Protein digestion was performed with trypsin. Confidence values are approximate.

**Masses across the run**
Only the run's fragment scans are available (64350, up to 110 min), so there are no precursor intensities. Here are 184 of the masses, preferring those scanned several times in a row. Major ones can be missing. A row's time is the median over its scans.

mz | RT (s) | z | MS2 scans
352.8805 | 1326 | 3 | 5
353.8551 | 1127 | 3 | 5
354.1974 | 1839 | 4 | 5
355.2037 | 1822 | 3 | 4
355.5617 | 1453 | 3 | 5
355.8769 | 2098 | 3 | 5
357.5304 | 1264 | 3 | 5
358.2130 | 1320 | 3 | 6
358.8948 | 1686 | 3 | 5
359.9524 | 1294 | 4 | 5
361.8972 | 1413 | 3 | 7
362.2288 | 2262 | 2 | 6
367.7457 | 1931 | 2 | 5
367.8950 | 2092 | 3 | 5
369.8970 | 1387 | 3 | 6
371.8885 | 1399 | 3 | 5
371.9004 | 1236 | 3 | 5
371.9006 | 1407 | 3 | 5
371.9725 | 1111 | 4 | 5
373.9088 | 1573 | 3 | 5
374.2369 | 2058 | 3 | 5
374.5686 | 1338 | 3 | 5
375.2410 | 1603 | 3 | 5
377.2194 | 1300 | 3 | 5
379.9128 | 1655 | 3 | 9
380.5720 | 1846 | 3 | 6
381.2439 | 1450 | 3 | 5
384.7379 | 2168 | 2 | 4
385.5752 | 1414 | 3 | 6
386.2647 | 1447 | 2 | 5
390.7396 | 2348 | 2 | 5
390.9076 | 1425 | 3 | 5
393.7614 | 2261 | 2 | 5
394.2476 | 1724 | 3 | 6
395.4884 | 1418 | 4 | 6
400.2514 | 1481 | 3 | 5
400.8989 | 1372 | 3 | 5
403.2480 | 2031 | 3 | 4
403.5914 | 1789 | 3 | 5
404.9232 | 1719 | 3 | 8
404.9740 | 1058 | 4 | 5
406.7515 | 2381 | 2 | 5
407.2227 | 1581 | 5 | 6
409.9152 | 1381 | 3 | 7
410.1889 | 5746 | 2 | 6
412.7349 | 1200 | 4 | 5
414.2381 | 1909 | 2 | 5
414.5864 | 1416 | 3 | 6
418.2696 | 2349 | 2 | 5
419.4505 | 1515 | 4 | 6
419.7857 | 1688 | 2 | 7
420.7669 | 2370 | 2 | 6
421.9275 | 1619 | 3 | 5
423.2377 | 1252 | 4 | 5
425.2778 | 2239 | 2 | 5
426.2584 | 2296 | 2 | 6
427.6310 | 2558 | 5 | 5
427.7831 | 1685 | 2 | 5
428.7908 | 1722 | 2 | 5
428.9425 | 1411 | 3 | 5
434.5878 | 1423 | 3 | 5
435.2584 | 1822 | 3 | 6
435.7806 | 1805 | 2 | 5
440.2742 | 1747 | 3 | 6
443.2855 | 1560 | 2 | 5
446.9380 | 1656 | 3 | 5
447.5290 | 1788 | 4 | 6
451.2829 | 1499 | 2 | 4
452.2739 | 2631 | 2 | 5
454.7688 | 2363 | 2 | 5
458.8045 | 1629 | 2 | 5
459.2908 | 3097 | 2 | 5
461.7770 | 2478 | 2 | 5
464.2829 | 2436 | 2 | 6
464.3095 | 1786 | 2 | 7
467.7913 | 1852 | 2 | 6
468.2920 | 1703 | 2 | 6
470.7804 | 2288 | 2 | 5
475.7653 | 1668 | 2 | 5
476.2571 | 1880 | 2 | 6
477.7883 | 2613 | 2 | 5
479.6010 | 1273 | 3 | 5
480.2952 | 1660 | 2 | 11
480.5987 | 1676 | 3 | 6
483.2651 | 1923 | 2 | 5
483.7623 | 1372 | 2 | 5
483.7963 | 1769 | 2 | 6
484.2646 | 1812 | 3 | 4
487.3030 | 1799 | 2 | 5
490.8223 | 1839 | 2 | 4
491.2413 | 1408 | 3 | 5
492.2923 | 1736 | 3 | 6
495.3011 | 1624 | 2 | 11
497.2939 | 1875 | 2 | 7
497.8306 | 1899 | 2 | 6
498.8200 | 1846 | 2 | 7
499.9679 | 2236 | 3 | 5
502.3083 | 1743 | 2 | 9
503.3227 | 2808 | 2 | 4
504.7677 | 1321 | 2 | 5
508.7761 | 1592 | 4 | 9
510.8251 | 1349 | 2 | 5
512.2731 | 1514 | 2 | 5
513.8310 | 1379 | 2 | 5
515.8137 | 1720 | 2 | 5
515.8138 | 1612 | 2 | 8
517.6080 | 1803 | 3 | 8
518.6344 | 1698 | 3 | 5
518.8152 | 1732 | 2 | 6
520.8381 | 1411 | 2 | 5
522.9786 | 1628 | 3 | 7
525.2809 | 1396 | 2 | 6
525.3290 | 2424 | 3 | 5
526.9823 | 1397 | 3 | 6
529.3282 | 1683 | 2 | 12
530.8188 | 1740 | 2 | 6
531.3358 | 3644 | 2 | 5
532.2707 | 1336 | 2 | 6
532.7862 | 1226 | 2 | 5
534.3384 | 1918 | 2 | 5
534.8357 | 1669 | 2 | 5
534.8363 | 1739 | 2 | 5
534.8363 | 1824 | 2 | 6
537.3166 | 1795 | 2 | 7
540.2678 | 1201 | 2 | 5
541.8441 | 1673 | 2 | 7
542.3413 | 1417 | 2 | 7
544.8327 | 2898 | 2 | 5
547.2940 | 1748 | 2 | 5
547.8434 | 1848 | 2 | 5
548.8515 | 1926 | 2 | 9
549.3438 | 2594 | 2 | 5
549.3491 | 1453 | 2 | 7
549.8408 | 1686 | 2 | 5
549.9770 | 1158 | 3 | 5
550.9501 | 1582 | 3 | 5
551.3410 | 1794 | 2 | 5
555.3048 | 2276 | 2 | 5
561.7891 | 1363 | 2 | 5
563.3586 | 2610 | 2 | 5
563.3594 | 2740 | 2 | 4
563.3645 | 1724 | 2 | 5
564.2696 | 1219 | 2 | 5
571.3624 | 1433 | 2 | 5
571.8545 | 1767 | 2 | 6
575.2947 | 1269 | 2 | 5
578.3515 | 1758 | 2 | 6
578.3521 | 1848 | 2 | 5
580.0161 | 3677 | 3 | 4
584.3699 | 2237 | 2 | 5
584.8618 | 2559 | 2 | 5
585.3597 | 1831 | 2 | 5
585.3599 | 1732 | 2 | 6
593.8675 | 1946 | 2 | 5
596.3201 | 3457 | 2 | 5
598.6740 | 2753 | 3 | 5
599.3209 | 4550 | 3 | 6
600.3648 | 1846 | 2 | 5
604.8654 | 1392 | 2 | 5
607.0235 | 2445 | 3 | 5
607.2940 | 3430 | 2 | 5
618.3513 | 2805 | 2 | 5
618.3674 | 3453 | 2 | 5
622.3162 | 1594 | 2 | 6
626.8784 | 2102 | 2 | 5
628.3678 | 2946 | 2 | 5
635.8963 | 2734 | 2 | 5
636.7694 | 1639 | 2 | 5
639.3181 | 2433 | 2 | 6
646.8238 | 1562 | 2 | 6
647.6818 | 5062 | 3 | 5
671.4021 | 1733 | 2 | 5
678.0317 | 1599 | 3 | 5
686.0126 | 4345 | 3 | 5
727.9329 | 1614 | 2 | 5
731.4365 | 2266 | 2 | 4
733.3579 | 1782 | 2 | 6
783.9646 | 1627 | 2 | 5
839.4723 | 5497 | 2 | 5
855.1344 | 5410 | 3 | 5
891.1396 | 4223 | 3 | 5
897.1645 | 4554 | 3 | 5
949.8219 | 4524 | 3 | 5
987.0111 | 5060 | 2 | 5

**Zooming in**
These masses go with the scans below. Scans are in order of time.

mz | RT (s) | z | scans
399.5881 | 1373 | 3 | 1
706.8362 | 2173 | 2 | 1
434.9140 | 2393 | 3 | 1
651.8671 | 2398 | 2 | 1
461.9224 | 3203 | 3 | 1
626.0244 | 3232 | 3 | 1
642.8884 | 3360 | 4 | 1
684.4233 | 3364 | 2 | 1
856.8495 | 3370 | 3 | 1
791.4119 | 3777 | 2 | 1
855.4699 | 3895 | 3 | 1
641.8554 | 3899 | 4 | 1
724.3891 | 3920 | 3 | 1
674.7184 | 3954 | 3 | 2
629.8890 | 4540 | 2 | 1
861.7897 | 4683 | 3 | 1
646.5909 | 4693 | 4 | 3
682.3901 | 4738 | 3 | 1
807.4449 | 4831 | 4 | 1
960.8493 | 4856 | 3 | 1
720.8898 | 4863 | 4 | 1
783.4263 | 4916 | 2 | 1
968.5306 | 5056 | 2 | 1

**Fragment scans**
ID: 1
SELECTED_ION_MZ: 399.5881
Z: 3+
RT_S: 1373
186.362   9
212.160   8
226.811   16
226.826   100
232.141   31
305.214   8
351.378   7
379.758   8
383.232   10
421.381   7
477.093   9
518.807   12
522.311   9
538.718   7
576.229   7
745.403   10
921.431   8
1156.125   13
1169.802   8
Annotation: nothing assigned
Candidates, best first: not identified

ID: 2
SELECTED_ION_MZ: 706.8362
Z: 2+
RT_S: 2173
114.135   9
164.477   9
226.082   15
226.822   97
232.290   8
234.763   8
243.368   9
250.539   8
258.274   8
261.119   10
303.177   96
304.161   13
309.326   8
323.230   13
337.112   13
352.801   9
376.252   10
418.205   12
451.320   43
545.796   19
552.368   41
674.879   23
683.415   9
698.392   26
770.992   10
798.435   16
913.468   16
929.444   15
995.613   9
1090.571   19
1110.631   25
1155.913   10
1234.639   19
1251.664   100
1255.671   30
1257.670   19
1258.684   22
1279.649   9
Annotation: 226.082 [b2-18]; 451.320 [y1]; 552.368 [y2]; 683.415 [y3]; 798.435 [y4]; 913.468 [y5]
Candidates, best first:
1. [Acetyl]-SNQQDDMTK[TMTpro] (99%)

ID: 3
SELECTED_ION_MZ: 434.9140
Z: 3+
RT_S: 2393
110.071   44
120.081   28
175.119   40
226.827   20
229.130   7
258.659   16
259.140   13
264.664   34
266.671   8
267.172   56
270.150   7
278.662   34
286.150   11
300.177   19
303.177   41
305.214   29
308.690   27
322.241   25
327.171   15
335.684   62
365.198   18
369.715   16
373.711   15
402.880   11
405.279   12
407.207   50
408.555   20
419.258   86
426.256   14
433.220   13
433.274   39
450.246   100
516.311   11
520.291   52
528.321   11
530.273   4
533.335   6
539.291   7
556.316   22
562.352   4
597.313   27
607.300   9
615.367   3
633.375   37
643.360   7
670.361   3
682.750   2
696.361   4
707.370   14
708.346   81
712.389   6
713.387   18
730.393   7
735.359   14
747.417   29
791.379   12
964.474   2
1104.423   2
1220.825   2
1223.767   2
Annotation: 110.071 [imm H]; 175.119 [y1]; 259.140 [y2-17]; 270.150 [b2-17(2+)]; 278.662 [b2(2+)]; 305.214 [tag ion]; 327.171 [b3-17(2+)]; 335.684 [b3(2+)]; 407.207 [y3]; 419.258 [b1]; 520.291 [y4]; 528.321 [a2]; 539.291 [b2-17]; 556.316 [b2]; 615.367 [y5-18]; 633.375 [y5]; 670.361 [b3]; 730.393 [y6-17]; 747.417 [y6]
Candidates, best first:
1. [TMTpro]-NHNLIMTR (99%)

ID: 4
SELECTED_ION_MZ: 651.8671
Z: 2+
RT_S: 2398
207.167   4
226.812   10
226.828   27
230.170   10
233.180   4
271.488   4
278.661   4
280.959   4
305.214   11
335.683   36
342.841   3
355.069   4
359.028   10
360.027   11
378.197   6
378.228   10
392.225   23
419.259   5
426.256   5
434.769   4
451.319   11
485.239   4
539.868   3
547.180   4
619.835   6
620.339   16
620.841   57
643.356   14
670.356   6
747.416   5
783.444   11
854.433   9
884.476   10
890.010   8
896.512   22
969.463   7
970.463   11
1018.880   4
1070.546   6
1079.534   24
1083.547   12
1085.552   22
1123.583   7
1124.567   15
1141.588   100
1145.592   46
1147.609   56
Same neutral mass as scan 3, at another charge and at about the same time. Recurring here: that scan's b1, b3 and y6.
Annotation: 305.214 [tag ion]; 392.225 [b4(2+)]; 419.259 [b1]; 643.356 [parent-17(2+)]; 670.356 [b3]; 747.416 [y6]; 783.444 [b4]; 884.476 [y7]; 896.512 [b5]
Candidates, best first:
1. [TMTpro]-NHNLIMTR (90%)

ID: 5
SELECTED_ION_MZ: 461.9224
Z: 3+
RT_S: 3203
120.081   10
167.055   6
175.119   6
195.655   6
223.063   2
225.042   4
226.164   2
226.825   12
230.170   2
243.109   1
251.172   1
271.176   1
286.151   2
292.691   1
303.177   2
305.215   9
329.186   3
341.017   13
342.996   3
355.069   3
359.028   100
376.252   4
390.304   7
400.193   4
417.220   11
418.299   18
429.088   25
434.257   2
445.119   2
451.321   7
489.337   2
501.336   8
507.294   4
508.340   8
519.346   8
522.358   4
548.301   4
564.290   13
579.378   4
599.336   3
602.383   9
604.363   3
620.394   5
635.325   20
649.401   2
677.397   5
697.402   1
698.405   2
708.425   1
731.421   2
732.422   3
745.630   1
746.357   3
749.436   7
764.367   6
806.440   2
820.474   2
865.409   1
Annotation: 120.081 [imm F]; 175.119 [y1]; 286.151 [y2-17]; 303.177 [y2]; 305.215 [tag ion]; 390.304 [a1]; 400.193 [y3-17]; 417.220 [y3]; 418.299 [b1]; 501.336 [b2-18]; 519.346 [b2]; 564.290 [y4]; 602.383 [b3-18]; 620.394 [b3]; 635.325 [y5]; 731.421 [b4-18]; 746.357 [y6-18]; 749.436 [b4]; 764.367 [y6]; 820.474 [b5]; 865.409 [y7]
Candidates, best first:
1. [TMTpro]-ITTEAFNQR (99%)

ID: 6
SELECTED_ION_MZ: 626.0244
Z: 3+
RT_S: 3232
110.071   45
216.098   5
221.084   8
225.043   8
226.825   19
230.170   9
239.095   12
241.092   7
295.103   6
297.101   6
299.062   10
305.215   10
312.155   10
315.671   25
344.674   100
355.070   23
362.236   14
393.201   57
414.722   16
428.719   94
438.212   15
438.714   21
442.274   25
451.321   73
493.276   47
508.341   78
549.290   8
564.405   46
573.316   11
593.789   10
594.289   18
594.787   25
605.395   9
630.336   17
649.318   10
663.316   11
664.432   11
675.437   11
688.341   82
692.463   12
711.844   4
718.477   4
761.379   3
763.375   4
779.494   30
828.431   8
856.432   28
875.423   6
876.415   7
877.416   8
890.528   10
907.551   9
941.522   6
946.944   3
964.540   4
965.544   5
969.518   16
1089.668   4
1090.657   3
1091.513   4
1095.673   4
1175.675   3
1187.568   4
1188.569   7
Annotation: 110.071 [imm H]; 216.098 [int. QS]; 305.215 [tag ion]; 344.674 [b3(2+)]; 393.201 [b4(2+)]; 428.719 [b5(2+)]; 442.274 [b1]; 451.321 [y1]; 549.290 [b7(2+)]; 564.405 [y2]; 573.316 [b2]; 675.437 [y3-17]; 688.341 [b3]; 692.463 [y3]; 779.494 [y4]; 828.431 [a5]; 856.432 [b5]; 890.528 [y5-17]; 907.551 [y5]; 941.522 [a6]; 969.518 [b6]
Candidates, best first:
1. [TMTpro]-HMDPALQSQLK[TMTpro] (99%)
Looks chimeric with: [TMTpro]-GMHMNPVDHPLGGGEGVGK[TMTpro] (4+, m/z 625.08): 493.276 [b2]; 508.341 [y2]; 630.336 [b3]; 664.432 [y4]; 761.379 [b4]; 875.423 [b5]; 964.540 [y8]

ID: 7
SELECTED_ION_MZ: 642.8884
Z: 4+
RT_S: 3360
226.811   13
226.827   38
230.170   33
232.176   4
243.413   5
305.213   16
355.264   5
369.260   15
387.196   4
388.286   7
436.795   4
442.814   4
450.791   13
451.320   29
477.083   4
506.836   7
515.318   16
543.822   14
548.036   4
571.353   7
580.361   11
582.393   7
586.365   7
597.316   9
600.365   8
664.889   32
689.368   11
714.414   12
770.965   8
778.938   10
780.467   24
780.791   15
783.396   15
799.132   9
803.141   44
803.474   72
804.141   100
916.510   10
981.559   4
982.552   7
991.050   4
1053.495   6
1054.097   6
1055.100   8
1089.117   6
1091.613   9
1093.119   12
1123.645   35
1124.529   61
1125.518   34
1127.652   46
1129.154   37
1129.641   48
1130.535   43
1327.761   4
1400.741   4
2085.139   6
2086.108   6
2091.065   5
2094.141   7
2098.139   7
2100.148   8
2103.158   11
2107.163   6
Annotation: 305.213 [tag ion]; 369.260 [b1(2+)]; 450.791 [b2(2+)]; 451.320 [y1]; 506.836 [y3(2+)]; 515.318 [b3(2+)]; 543.822 [b4(2+)]; 571.353 [y4(2+)]; 580.361 [y2]; 600.365 [b5(2+)]; 664.889 [b6(2+)]; 714.414 [b7(2+)]; 778.938 [b8(2+)]; 916.510 [y10(2+)]
Candidates, best first:
1. [TMTpro]-K[TMTpro]YEGLEVEK[TMTpro]EK[TMTpro] (99%)

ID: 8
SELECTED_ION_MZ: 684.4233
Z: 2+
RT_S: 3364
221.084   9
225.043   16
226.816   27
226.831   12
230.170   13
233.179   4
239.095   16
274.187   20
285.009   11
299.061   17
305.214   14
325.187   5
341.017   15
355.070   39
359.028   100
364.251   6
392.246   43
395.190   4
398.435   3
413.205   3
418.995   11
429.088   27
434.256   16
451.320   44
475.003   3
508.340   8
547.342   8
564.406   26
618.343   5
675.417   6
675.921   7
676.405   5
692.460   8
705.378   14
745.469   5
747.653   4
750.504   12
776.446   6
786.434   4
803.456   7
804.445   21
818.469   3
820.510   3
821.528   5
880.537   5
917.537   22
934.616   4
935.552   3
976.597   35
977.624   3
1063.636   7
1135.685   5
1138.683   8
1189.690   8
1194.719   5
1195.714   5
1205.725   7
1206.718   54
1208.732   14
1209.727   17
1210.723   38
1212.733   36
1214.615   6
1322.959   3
Annotation: 305.214 [tag ion]; 364.251 [a1]; 392.246 [b1]; 413.205 [int. PESV]; 451.320 [y1]; 564.406 [y2]; 618.343 [b3]; 675.417 [parent-18(2+)]; 675.921 [parent-17(2+)]; 705.378 [b4]; 750.504 [y4]; 776.446 [a5]; 786.434 [b5-18]; 804.445 [b5]; 917.537 [b6]; 976.597 [y6]
Candidates, best first:
1. [TMTpro]-SPESVLK[TMTpro] (90%)

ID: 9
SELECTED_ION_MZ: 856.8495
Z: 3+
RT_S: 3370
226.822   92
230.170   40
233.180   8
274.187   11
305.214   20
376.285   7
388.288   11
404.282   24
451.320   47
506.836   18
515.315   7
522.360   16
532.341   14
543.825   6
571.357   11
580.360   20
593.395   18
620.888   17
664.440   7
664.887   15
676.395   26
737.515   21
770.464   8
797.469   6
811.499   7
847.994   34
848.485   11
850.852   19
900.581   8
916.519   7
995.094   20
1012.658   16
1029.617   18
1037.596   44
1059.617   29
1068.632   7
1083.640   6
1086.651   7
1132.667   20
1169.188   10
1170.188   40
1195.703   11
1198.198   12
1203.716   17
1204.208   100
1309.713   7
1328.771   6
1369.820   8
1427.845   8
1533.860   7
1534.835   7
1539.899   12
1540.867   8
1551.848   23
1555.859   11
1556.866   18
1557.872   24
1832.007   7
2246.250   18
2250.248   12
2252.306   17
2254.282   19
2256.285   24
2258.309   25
The same neutral mass as scan 7, in a different charge state and at about the same time. Recurring here: scan 7's b3(2+), b4(2+), b6(2+), y1, y2, y3(2+), y4(2+) and y10(2+).
Annotation: 305.214 [tag ion]; 451.320 [y1]; 506.836 [y3(2+)]; 515.315 [b3(2+)]; 543.825 [b4(2+)]; 571.357 [y4(2+)]; 580.360 [y2]; 620.888 [y5(2+)]; 664.887 [b6(2+)]; 737.515 [b1]; 770.464 [y8(2+)]; 850.852 [parent-18(3+)]; 900.581 [b2]; 916.519 [y10(2+)]; 995.094 [b9(2+)]; 1012.658 [y3]; 1029.617 [b3]; 1059.617 [b10(2+)]; 1068.632 [b4-18]; 1086.651 [b4]; 1328.771 [b6]; 1369.820 [y6]; 1427.845 [b7]; 1556.866 [b8]; 1557.872 [b8 13C]; 1832.007 [y10]
Candidates, best first:
1. [TMTpro]-K[TMTpro]YEGLEVEK[TMTpro]EK[TMTpro] (99%)

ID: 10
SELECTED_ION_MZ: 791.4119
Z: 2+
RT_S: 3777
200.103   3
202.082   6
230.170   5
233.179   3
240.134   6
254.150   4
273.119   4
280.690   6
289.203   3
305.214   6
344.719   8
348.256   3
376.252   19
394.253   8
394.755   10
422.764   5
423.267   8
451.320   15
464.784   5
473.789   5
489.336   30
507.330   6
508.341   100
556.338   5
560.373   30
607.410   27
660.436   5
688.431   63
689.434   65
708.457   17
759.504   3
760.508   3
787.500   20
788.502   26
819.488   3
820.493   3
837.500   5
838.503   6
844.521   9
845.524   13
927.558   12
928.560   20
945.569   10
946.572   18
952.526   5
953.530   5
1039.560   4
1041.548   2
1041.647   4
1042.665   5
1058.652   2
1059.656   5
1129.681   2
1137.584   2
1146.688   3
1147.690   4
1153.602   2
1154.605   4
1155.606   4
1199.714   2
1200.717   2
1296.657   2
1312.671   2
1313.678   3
Annotation: nothing assigned
Candidates, best first: unassigned
A peptide near this m/z would explain some peaks: [TMTpro]-AIAQVGTISANSDETVGK[TMTpro] (3+, m/z 790.44): 451.320 [y1]; 489.336 [b2]; 508.341 [y2]; 560.373 [b3]; 607.410 [y3]; 688.431 [b4]; 708.457 [y4]; 787.500 [b5]; 837.500 [y5]; 844.521 [b6]; 945.569 [b7]; 952.526 [y6]; 1039.560 [y7]; 1058.652 [b8]; 1153.602 [y8]

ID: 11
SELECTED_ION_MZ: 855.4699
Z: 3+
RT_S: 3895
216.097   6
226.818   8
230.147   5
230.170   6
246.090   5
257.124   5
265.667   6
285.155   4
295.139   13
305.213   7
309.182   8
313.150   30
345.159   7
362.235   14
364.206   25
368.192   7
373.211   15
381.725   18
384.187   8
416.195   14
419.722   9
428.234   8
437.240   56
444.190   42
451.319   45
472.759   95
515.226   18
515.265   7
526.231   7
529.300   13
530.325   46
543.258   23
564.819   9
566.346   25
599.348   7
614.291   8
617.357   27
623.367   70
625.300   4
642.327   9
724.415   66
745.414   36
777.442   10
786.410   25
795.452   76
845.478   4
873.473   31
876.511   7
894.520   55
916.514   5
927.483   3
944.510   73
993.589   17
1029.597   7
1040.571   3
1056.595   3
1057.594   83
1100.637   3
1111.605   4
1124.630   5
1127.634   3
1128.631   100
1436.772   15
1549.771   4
Annotation: 216.097 [int. SQ]; 246.090 [int. NM]; 257.124 [int. QQ]; 295.139 [int. PTN-18]; 305.213 [tag ion]; 313.150 [int. PTN]; 345.159 [int. NMV]; 362.235 [b1]; 384.187 [int. PASQ]; 444.190 [int. PTNM]; 451.319 [y1]; 530.325 [b3]; 543.258 [int. PTNMV]; 566.346 [y2]; 599.348 [b4-18]; 617.357 [b4]; 623.367 [y3]; 642.327 [int. PTNMVV]; 724.415 [y4]; 745.414 [b5]; 777.442 [y5-18]; 795.452 [y5]; 845.478 [a6]; 873.473 [b6]; 876.511 [y6-18]; 894.520 [y6]; 916.514 [a7]; 927.483 [b7-17]; 944.510 [b7]; 993.589 [y7]; 1029.597 [a8]; 1040.571 [b8-17]; 1057.594 [b8]; 1100.637 [a9]; 1111.605 [b9-17]; 1124.630 [y8]; 1128.631 [b9]; 1436.772 [y11]
Candidates, best first:
1. [TMTpro]-GPASQQAIAPTNMVVATGDK[TMTpro] (99%)

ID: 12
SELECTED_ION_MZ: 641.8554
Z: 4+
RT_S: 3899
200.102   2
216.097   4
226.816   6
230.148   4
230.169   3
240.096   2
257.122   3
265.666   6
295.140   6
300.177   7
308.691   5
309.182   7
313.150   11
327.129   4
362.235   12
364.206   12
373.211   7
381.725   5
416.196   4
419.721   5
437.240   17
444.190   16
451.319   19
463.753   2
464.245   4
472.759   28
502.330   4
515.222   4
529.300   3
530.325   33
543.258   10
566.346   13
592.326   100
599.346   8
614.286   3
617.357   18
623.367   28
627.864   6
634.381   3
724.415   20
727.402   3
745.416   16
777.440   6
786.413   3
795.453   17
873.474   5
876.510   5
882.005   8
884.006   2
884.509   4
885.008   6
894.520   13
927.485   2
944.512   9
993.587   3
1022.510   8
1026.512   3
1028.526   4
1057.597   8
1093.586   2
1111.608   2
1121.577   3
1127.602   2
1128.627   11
Same neutral mass as scan 11, in a different charge state and at about the same time. Shared peaks include scan 11's b9, y1, y2, y3, y4, y5, y6 and y7.
Annotation: 200.102 [int. QA]; 216.097 [int. SQ]; 257.122 [int. QQ]; 295.140 [int. PTN-18]; 313.150 [int. PTN]; 362.235 [b1]; 444.190 [int. PTNM]; 451.319 [y1]; 502.330 [a3]; 530.325 [b3]; 543.258 [int. PTNMV]; 566.346 [y2]; 599.346 [b4-18]; 617.357 [b4]; 623.367 [y3]; 724.415 [y4]; 727.402 [b5-18]; 745.416 [b5]; 777.440 [y5-18]; 795.453 [y5]; 873.474 [b6]; 876.510 [y6-18]; 894.520 [y6]; 927.485 [b7-17]; 944.512 [b7]; 993.587 [y7]; 1057.597 [b8]; 1111.608 [b9-17]; 1128.627 [b9]
Candidates, best first:
1. [TMTpro]-GPASQQAIAPTNMVVATGDK[TMTpro] (99%)

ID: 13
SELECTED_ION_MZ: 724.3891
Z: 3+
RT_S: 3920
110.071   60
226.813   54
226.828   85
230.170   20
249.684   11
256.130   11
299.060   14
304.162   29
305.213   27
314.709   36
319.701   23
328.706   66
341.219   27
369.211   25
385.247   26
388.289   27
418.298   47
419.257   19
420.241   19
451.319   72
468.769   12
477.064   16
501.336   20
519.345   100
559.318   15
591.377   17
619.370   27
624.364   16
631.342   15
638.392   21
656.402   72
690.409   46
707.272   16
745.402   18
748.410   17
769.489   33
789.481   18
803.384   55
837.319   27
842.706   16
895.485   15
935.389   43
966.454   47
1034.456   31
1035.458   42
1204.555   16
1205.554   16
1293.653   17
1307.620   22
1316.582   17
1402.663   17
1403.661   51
Annotation: 110.071 [imm H]; 256.130 [int. PTG]; 304.162 [y2]; 305.213 [tag ion]; 319.701 [b3-18(2+)]; 328.706 [b3(2+)]; 369.211 [int. LPTG]; 385.247 [b4(2+)]; 418.298 [b1]; 501.336 [b2-18]; 519.345 [b2]; 638.392 [b3-18]; 656.402 [b3]; 707.272 [y5]; 769.489 [b4]; 935.389 [y7]; 1034.456 [y8]; 1204.555 [y10]; 1205.554 [y10 13C]; 1402.663 [y12]
Candidates, best first:
1. [TMTpro]-ITHLPTGIVVEC[Carbamidomethyl]QDER (99%)

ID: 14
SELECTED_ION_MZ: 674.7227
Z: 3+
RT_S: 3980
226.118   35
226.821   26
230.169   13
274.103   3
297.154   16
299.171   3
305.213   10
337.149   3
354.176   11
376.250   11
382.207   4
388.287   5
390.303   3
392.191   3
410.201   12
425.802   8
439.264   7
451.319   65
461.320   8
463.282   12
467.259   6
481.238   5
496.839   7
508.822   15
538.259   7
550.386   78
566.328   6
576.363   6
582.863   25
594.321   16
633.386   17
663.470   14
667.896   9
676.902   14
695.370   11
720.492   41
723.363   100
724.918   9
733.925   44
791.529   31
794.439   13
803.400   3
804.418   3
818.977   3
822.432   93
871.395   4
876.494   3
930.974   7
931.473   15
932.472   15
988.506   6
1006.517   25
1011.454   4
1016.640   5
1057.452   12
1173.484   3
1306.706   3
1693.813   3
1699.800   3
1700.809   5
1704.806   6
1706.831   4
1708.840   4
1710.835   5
Annotation: 226.118 [int. PQ]; 297.154 [int. PQA]; 305.213 [tag ion]; 354.176 [int. PQAG]; 376.250 [b1]; 410.201 [int. PSPQ]; 451.319 [y1]; 463.282 [b2]; 467.259 [int. PQAGI]; 481.238 [int. PSPQA]; 508.822 [y7(2+)]; 538.259 [int. PSPQAG]; 550.386 [y2]; 566.328 [a3]; 594.321 [b3]; 663.470 [y3]; 695.370 [a4]; 720.492 [y4]; 723.363 [b4]; 791.529 [y5]; 794.439 [a5]; 804.418 [b5-18]; 822.432 [b5]; 988.506 [b7-18]; 1006.517 [b7]; 1016.640 [y7]
Candidates, best first:
1. [TMTpro]-ASMEVPSPQAGIVK[TMTpro] (99%)

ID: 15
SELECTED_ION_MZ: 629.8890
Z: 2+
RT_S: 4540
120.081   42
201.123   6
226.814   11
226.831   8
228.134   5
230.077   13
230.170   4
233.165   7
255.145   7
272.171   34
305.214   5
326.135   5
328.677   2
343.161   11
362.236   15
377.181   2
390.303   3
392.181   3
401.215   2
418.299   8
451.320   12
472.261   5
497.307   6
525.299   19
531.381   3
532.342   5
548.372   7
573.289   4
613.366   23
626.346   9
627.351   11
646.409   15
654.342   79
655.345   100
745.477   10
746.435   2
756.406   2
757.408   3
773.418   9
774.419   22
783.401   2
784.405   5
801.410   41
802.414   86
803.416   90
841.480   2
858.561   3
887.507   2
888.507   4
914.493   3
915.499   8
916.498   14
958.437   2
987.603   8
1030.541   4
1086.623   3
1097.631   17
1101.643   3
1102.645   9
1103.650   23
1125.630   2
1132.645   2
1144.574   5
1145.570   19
Annotation: 255.145 [y2-17]; 272.171 [y2]; 305.214 [tag ion]; 390.303 [a1]; 401.215 [y3]; 418.299 [b1]; 531.381 [b2]; 613.366 [y5]; 646.409 [b3]; 745.477 [b4]; 841.480 [y7]; 858.561 [b5]; 987.603 [b6]
Candidates, best first:
1. [TMTpro]-IIDVIEPR (90%)

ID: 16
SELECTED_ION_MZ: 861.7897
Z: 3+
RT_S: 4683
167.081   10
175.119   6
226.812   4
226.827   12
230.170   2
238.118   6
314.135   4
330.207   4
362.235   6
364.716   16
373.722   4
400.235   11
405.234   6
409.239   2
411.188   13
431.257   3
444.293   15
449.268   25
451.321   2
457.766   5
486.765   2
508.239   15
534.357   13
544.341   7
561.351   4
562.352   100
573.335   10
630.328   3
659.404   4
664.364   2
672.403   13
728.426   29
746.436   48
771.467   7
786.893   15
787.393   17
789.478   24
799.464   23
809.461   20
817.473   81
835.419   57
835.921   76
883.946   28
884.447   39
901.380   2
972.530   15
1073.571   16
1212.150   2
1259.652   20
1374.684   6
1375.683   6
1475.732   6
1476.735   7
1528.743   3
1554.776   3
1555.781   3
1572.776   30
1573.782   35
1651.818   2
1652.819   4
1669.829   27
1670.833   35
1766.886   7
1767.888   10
Annotation: 175.119 [y1]; 314.135 [int. PTD]; 362.235 [b1]; 405.234 [y7(2+)]; 411.188 [int. PPTD]; 431.257 [b2-18]; 444.293 [y4]; 449.268 [b2]; 486.765 [y8(2+)]; 508.239 [int. PPPTD]; 534.357 [a3]; 544.341 [b3-18]; 562.352 [b3]; 573.335 [y5]; 630.328 [y10(2+)]; 659.404 [b4]; 672.403 [y6]; 728.426 [b5-18]; 746.436 [b5]; 786.893 [y13(2+)]; 787.393 [y13(2+) 13C]; 789.478 [a6]; 799.464 [b6-18]; 809.461 [y7]; 817.473 [b6]; 835.419 [y14(2+)]; 835.921 [y14(2+) 13C]; 883.946 [y15(2+)]; 884.447 [y15(2+) 13C]; 972.530 [y8]; 1073.571 [y9]; 1259.652 [y10]; 1374.684 [y11]; 1375.683 [y11 13C]; 1475.732 [y12]; 1476.735 [y12 13C]; 1554.776 [y13-18]; 1555.781 [y13-18 13C]; 1572.776 [y13]; 1573.782 [y13 13C]; 1651.818 [y14-18]; 1652.819 [y14-17]; 1669.829 [y14]; 1670.833 [y14 13C]; 1766.886 [y15]; 1767.888 [y15 13C]
Candidates, best first:
1. [TMTpro]-GSLPSAPPPTDWTYHVEGVLR (99%)

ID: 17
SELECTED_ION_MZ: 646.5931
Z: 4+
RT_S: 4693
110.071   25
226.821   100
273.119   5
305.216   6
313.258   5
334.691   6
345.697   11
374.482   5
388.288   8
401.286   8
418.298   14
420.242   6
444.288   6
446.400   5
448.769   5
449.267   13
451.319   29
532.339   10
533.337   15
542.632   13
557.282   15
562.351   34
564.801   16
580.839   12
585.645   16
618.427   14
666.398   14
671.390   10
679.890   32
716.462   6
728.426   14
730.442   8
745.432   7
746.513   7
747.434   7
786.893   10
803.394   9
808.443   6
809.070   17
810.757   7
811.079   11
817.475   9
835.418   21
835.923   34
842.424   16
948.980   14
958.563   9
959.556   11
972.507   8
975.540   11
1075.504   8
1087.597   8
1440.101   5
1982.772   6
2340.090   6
The same neutral mass as scan 16, at another charge and at about the same time. The peaks in common include that scan's b2, b3, b6, y4, y13(2+) and y14(2+).
Annotation: 110.071 [imm H]; 305.216 [tag ion]; 444.288 [y4]; 449.267 [b2]; 557.282 [y14(3+)]; 562.351 [b3]; 728.426 [b5-18]; 786.893 [y13(2+)]; 817.475 [b6]; 835.418 [y14(2+)]; 835.923 [y14(2+) 13C]
Candidates, best first:
1. [TMTpro]-GSLPSAPPPTDWTYHVEGVLR (90%)

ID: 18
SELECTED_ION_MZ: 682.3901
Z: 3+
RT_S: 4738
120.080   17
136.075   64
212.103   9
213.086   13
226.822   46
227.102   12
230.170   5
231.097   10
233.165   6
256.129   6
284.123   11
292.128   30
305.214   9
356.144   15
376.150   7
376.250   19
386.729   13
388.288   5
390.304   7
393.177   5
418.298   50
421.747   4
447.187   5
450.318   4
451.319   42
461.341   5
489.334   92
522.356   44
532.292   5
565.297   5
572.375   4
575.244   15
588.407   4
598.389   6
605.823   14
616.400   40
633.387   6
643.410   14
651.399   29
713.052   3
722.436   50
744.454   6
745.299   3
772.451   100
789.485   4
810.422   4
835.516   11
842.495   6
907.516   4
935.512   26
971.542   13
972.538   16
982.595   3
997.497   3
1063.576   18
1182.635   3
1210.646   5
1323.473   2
Annotation: 120.080 [imm F]; 136.075 [imm Y]; 284.123 [int. PGE]; 292.128 [int. YQ]; 305.214 [tag ion]; 376.250 [b1]; 447.187 [int. PGEY]; 451.319 [y1]; 461.341 [a2]; 489.334 [b2]; 522.356 [y2]; 575.244 [int. PGEYQ]; 633.387 [y3-18]; 643.410 [b4]; 651.399 [y3]; 722.436 [y4]; 744.454 [a5]; 772.451 [b5]; 835.516 [y5]; 907.516 [a6]; 935.512 [b6]; 982.595 [y6]; 1063.576 [b7]; 1210.646 [b8]
Candidates, best first:
1. [TMTpro]-ALPGEYQFIAEAK[TMTpro] (99%)

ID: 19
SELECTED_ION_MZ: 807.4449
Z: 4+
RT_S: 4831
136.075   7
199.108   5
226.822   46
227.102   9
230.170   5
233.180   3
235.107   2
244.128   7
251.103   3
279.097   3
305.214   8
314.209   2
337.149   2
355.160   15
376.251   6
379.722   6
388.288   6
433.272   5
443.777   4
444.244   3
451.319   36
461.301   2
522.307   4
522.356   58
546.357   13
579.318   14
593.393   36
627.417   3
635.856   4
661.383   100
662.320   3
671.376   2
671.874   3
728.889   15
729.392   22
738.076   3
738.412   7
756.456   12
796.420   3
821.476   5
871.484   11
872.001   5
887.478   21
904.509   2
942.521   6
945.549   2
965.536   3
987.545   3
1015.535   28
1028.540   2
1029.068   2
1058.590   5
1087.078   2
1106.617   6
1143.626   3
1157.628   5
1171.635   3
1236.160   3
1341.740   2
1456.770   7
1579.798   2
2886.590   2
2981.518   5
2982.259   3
Annotation: 136.075 [imm Y]; 199.108 [int. PE-28]; 227.102 [int. PE]; 235.107 [int. YA]; 251.103 [int. DY-28]; 279.097 [int. DY]; 305.214 [tag ion]; 337.149 [int. PEQ-18]; 355.160 [int. PEQ]; 376.251 [b1]; 433.272 [b2]; 451.319 [y1]; 522.356 [y2]; 546.357 [b3]; 593.393 [y3]; 627.417 [int. PPK[TMTpro]]; 661.383 [b4]; 738.076 [y14(3+)]; 756.456 [y4]; 821.476 [b10(2+)]; 871.484 [y5]; 872.001 [b11(2+)]; 887.478 [b6]; 942.521 [y6]; 945.549 [int. PK[TMTpro]TWQ]; 987.545 [a7]; 1015.535 [b7]; 1029.068 [b13(2+)]; 1106.617 [y14(2+)]; 1236.160 [b17(2+)]
Candidates, best first:
1. [TMTpro]-AGLDPEQPPK[TMTpro]TWQDLADYAAK[TMTpro] (99%)

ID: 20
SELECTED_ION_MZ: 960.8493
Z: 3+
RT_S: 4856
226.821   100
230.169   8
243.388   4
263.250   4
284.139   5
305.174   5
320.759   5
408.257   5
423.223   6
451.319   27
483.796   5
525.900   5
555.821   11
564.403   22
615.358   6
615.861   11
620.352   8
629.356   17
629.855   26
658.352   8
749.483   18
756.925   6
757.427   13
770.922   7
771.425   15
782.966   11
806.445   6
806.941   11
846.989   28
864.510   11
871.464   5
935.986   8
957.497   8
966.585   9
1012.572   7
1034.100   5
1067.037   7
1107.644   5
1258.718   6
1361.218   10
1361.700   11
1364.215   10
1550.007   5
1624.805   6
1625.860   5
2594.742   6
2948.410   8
Annotation: 451.319 [y1]; 483.796 [b3(2+)]; 555.821 [b5(2+)]; 564.403 [y2]; 620.352 [b6-18(2+)]; 629.356 [b6(2+)]; 629.855 [b6(2+) 13C]; 749.483 [y4]; 770.922 [b8(2+)]; 806.445 [b9(2+)]; 806.941 [b9(2+) 13C]; 864.510 [y5]; 966.585 [b3]
Candidates, best first:
1. [TMTpro]-NK[TMTpro]DGSFPWAEEFDGQIK[TMTpro] (99%)

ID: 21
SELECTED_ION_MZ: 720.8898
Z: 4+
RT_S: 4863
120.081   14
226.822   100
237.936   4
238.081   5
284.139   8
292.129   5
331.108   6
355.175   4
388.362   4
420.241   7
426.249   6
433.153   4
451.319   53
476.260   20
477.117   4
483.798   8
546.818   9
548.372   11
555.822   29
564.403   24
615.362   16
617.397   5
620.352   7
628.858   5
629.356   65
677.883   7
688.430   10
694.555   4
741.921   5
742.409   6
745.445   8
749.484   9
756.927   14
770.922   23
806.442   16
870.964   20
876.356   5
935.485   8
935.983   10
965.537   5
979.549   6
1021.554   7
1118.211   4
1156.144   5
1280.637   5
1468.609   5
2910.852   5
The same neutral mass as scan 20, at another charge and at about the same time. Shared peaks include scan 20's b3(2+), b5(2+), b6(2+), b8(2+), b9(2+), y1, y2 and y4.
Annotation: 120.081 [imm F]; 284.139 [int. PW]; 292.129 [int. GSF]; 355.175 [int. PWA]; 451.319 [y1]; 483.798 [b3(2+)]; 546.818 [b5-18(2+)]; 555.822 [b5(2+)]; 564.403 [y2]; 620.352 [b6-18(2+)]; 629.356 [b6(2+)]; 677.883 [b7(2+)]; 749.484 [y4]; 770.922 [b8(2+)]; 806.442 [b9(2+)]; 870.964 [b10(2+)]; 935.485 [b11(2+)]; 935.983 [b11(2+) 13C]
Candidates, best first:
1. [TMTpro]-NK[TMTpro]DGSFPWAEEFDGQIK[TMTpro] (99%)

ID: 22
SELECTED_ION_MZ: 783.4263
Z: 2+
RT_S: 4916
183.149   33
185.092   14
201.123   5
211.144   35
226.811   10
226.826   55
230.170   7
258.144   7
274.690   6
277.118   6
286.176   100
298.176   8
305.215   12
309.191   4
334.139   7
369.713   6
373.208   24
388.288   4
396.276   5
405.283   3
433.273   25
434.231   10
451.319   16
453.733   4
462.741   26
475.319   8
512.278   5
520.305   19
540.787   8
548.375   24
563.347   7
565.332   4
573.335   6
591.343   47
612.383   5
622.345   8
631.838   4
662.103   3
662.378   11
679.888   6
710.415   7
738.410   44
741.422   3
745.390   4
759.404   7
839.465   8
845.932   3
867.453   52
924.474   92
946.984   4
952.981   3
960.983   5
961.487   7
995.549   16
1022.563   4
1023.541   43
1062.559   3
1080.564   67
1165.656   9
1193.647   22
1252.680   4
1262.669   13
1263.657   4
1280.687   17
Annotation: 183.149 [int. PL-28]; 185.092 [int. SP]; 201.123 [int. LS]; 211.144 [int. PL]; 258.144 [int. GLS]; 277.118 [int. FE]; 286.176 [y3]; 298.176 [int. LSP]; 305.215 [tag ion]; 334.139 [int. FEG]; 373.208 [y4]; 433.273 [b1]; 520.305 [b2]; 563.347 [a3]; 573.335 [b3-18]; 591.343 [b3]; 710.415 [a4]; 738.410 [b4]; 867.453 [b5]; 924.474 [b6]; 995.549 [a7]; 1023.541 [b7]; 1062.559 [b8-18]; 1080.564 [b8]; 1165.656 [a9]; 1193.647 [b9]; 1252.680 [a10]; 1262.669 [b10-18]; 1263.657 [b10-17]; 1280.687 [b10]
Candidates, best first:
1. [TMTpro]-QSAFEGVGLSPLG (99%)

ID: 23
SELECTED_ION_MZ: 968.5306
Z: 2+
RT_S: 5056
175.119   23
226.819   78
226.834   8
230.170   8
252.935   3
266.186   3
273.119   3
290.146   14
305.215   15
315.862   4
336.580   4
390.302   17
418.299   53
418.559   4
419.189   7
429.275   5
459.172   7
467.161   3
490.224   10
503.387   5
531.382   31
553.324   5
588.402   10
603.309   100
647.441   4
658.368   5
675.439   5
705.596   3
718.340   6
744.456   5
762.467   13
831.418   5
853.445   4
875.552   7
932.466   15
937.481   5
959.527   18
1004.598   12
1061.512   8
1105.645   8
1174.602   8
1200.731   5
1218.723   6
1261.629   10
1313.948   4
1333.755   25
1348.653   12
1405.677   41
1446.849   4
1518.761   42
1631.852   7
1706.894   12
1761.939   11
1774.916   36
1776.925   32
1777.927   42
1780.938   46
Annotation: 175.119 [y1]; 273.119 [y2-17]; 290.146 [y2]; 305.215 [tag ion]; 390.302 [a1]; 418.299 [b1]; 419.189 [y3]; 490.224 [y4]; 503.387 [a2]; 531.382 [b2]; 588.402 [b3]; 603.309 [y5]; 647.441 [a4]; 675.439 [b4]; 718.340 [y6]; 744.456 [b5-18]; 762.467 [b5]; 831.418 [y7]; 875.552 [b6]; 932.466 [y8]; 959.527 [parent-18(2+)]; 1004.598 [b7]; 1061.512 [y9]; 1105.645 [b8]; 1174.602 [y10]; 1200.731 [b9-18]; 1218.723 [b9]; 1261.629 [y11]; 1333.755 [b10]; 1348.653 [y12]; 1405.677 [y13]; 1446.849 [b11]; 1518.761 [y14]; 1761.939 [b14]
Candidates, best first:
1. [TMTpro]-LLGSSLETIDLAEDR (99%)

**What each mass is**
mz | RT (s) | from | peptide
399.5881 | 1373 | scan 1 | no label
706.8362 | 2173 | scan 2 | [Acetyl]-SNQQDDMTK[TMTpro]
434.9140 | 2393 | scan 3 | [TMTpro]-NHNLIMTR
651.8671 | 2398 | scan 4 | [TMTpro]-NHNLIMTR
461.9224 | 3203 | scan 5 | [TMTpro]-ITTEAFNQR
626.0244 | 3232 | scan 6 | [TMTpro]-HMDPALQSQLK[TMTpro]
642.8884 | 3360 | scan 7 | [TMTpro]-K[TMTpro]YEGLEVEK[TMTpro]EK[TMTpro]
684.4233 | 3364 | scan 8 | [TMTpro]-SPESVLK[TMTpro]
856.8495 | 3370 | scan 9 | [TMTpro]-K[TMTpro]YEGLEVEK[TMTpro]EK[TMTpro]
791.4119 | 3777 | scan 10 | no label
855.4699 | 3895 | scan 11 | [TMTpro]-GPASQQAIAPTNMVVATGDK[TMTpro]
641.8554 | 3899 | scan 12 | [TMTpro]-GPASQQAIAPTNMVVATGDK[TMTpro]
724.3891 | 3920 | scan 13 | [TMTpro]-ITHLPTGIVVEC[Carbamidomethyl]QDER
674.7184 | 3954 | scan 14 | [TMTpro]-ASMEVPSPQAGIVK[TMTpro]
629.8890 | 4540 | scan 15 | [TMTpro]-IIDVIEPR
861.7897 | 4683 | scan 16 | [TMTpro]-GSLPSAPPPTDWTYHVEGVLR
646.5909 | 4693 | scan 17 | [TMTpro]-GSLPSAPPPTDWTYHVEGVLR
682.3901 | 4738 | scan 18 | [TMTpro]-ALPGEYQFIAEAK[TMTpro]
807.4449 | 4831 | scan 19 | [TMTpro]-AGLDPEQPPK[TMTpro]TWQDLADYAAK[TMTpro]
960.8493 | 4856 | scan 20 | [TMTpro]-NK[TMTpro]DGSFPWAEEFDGQIK[TMTpro]
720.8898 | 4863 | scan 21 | [TMTpro]-NK[TMTpro]DGSFPWAEEFDGQIK[TMTpro]
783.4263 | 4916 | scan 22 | [TMTpro]-QSAFEGVGLSPLG
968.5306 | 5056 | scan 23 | [TMTpro]-LLGSSLETIDLAEDR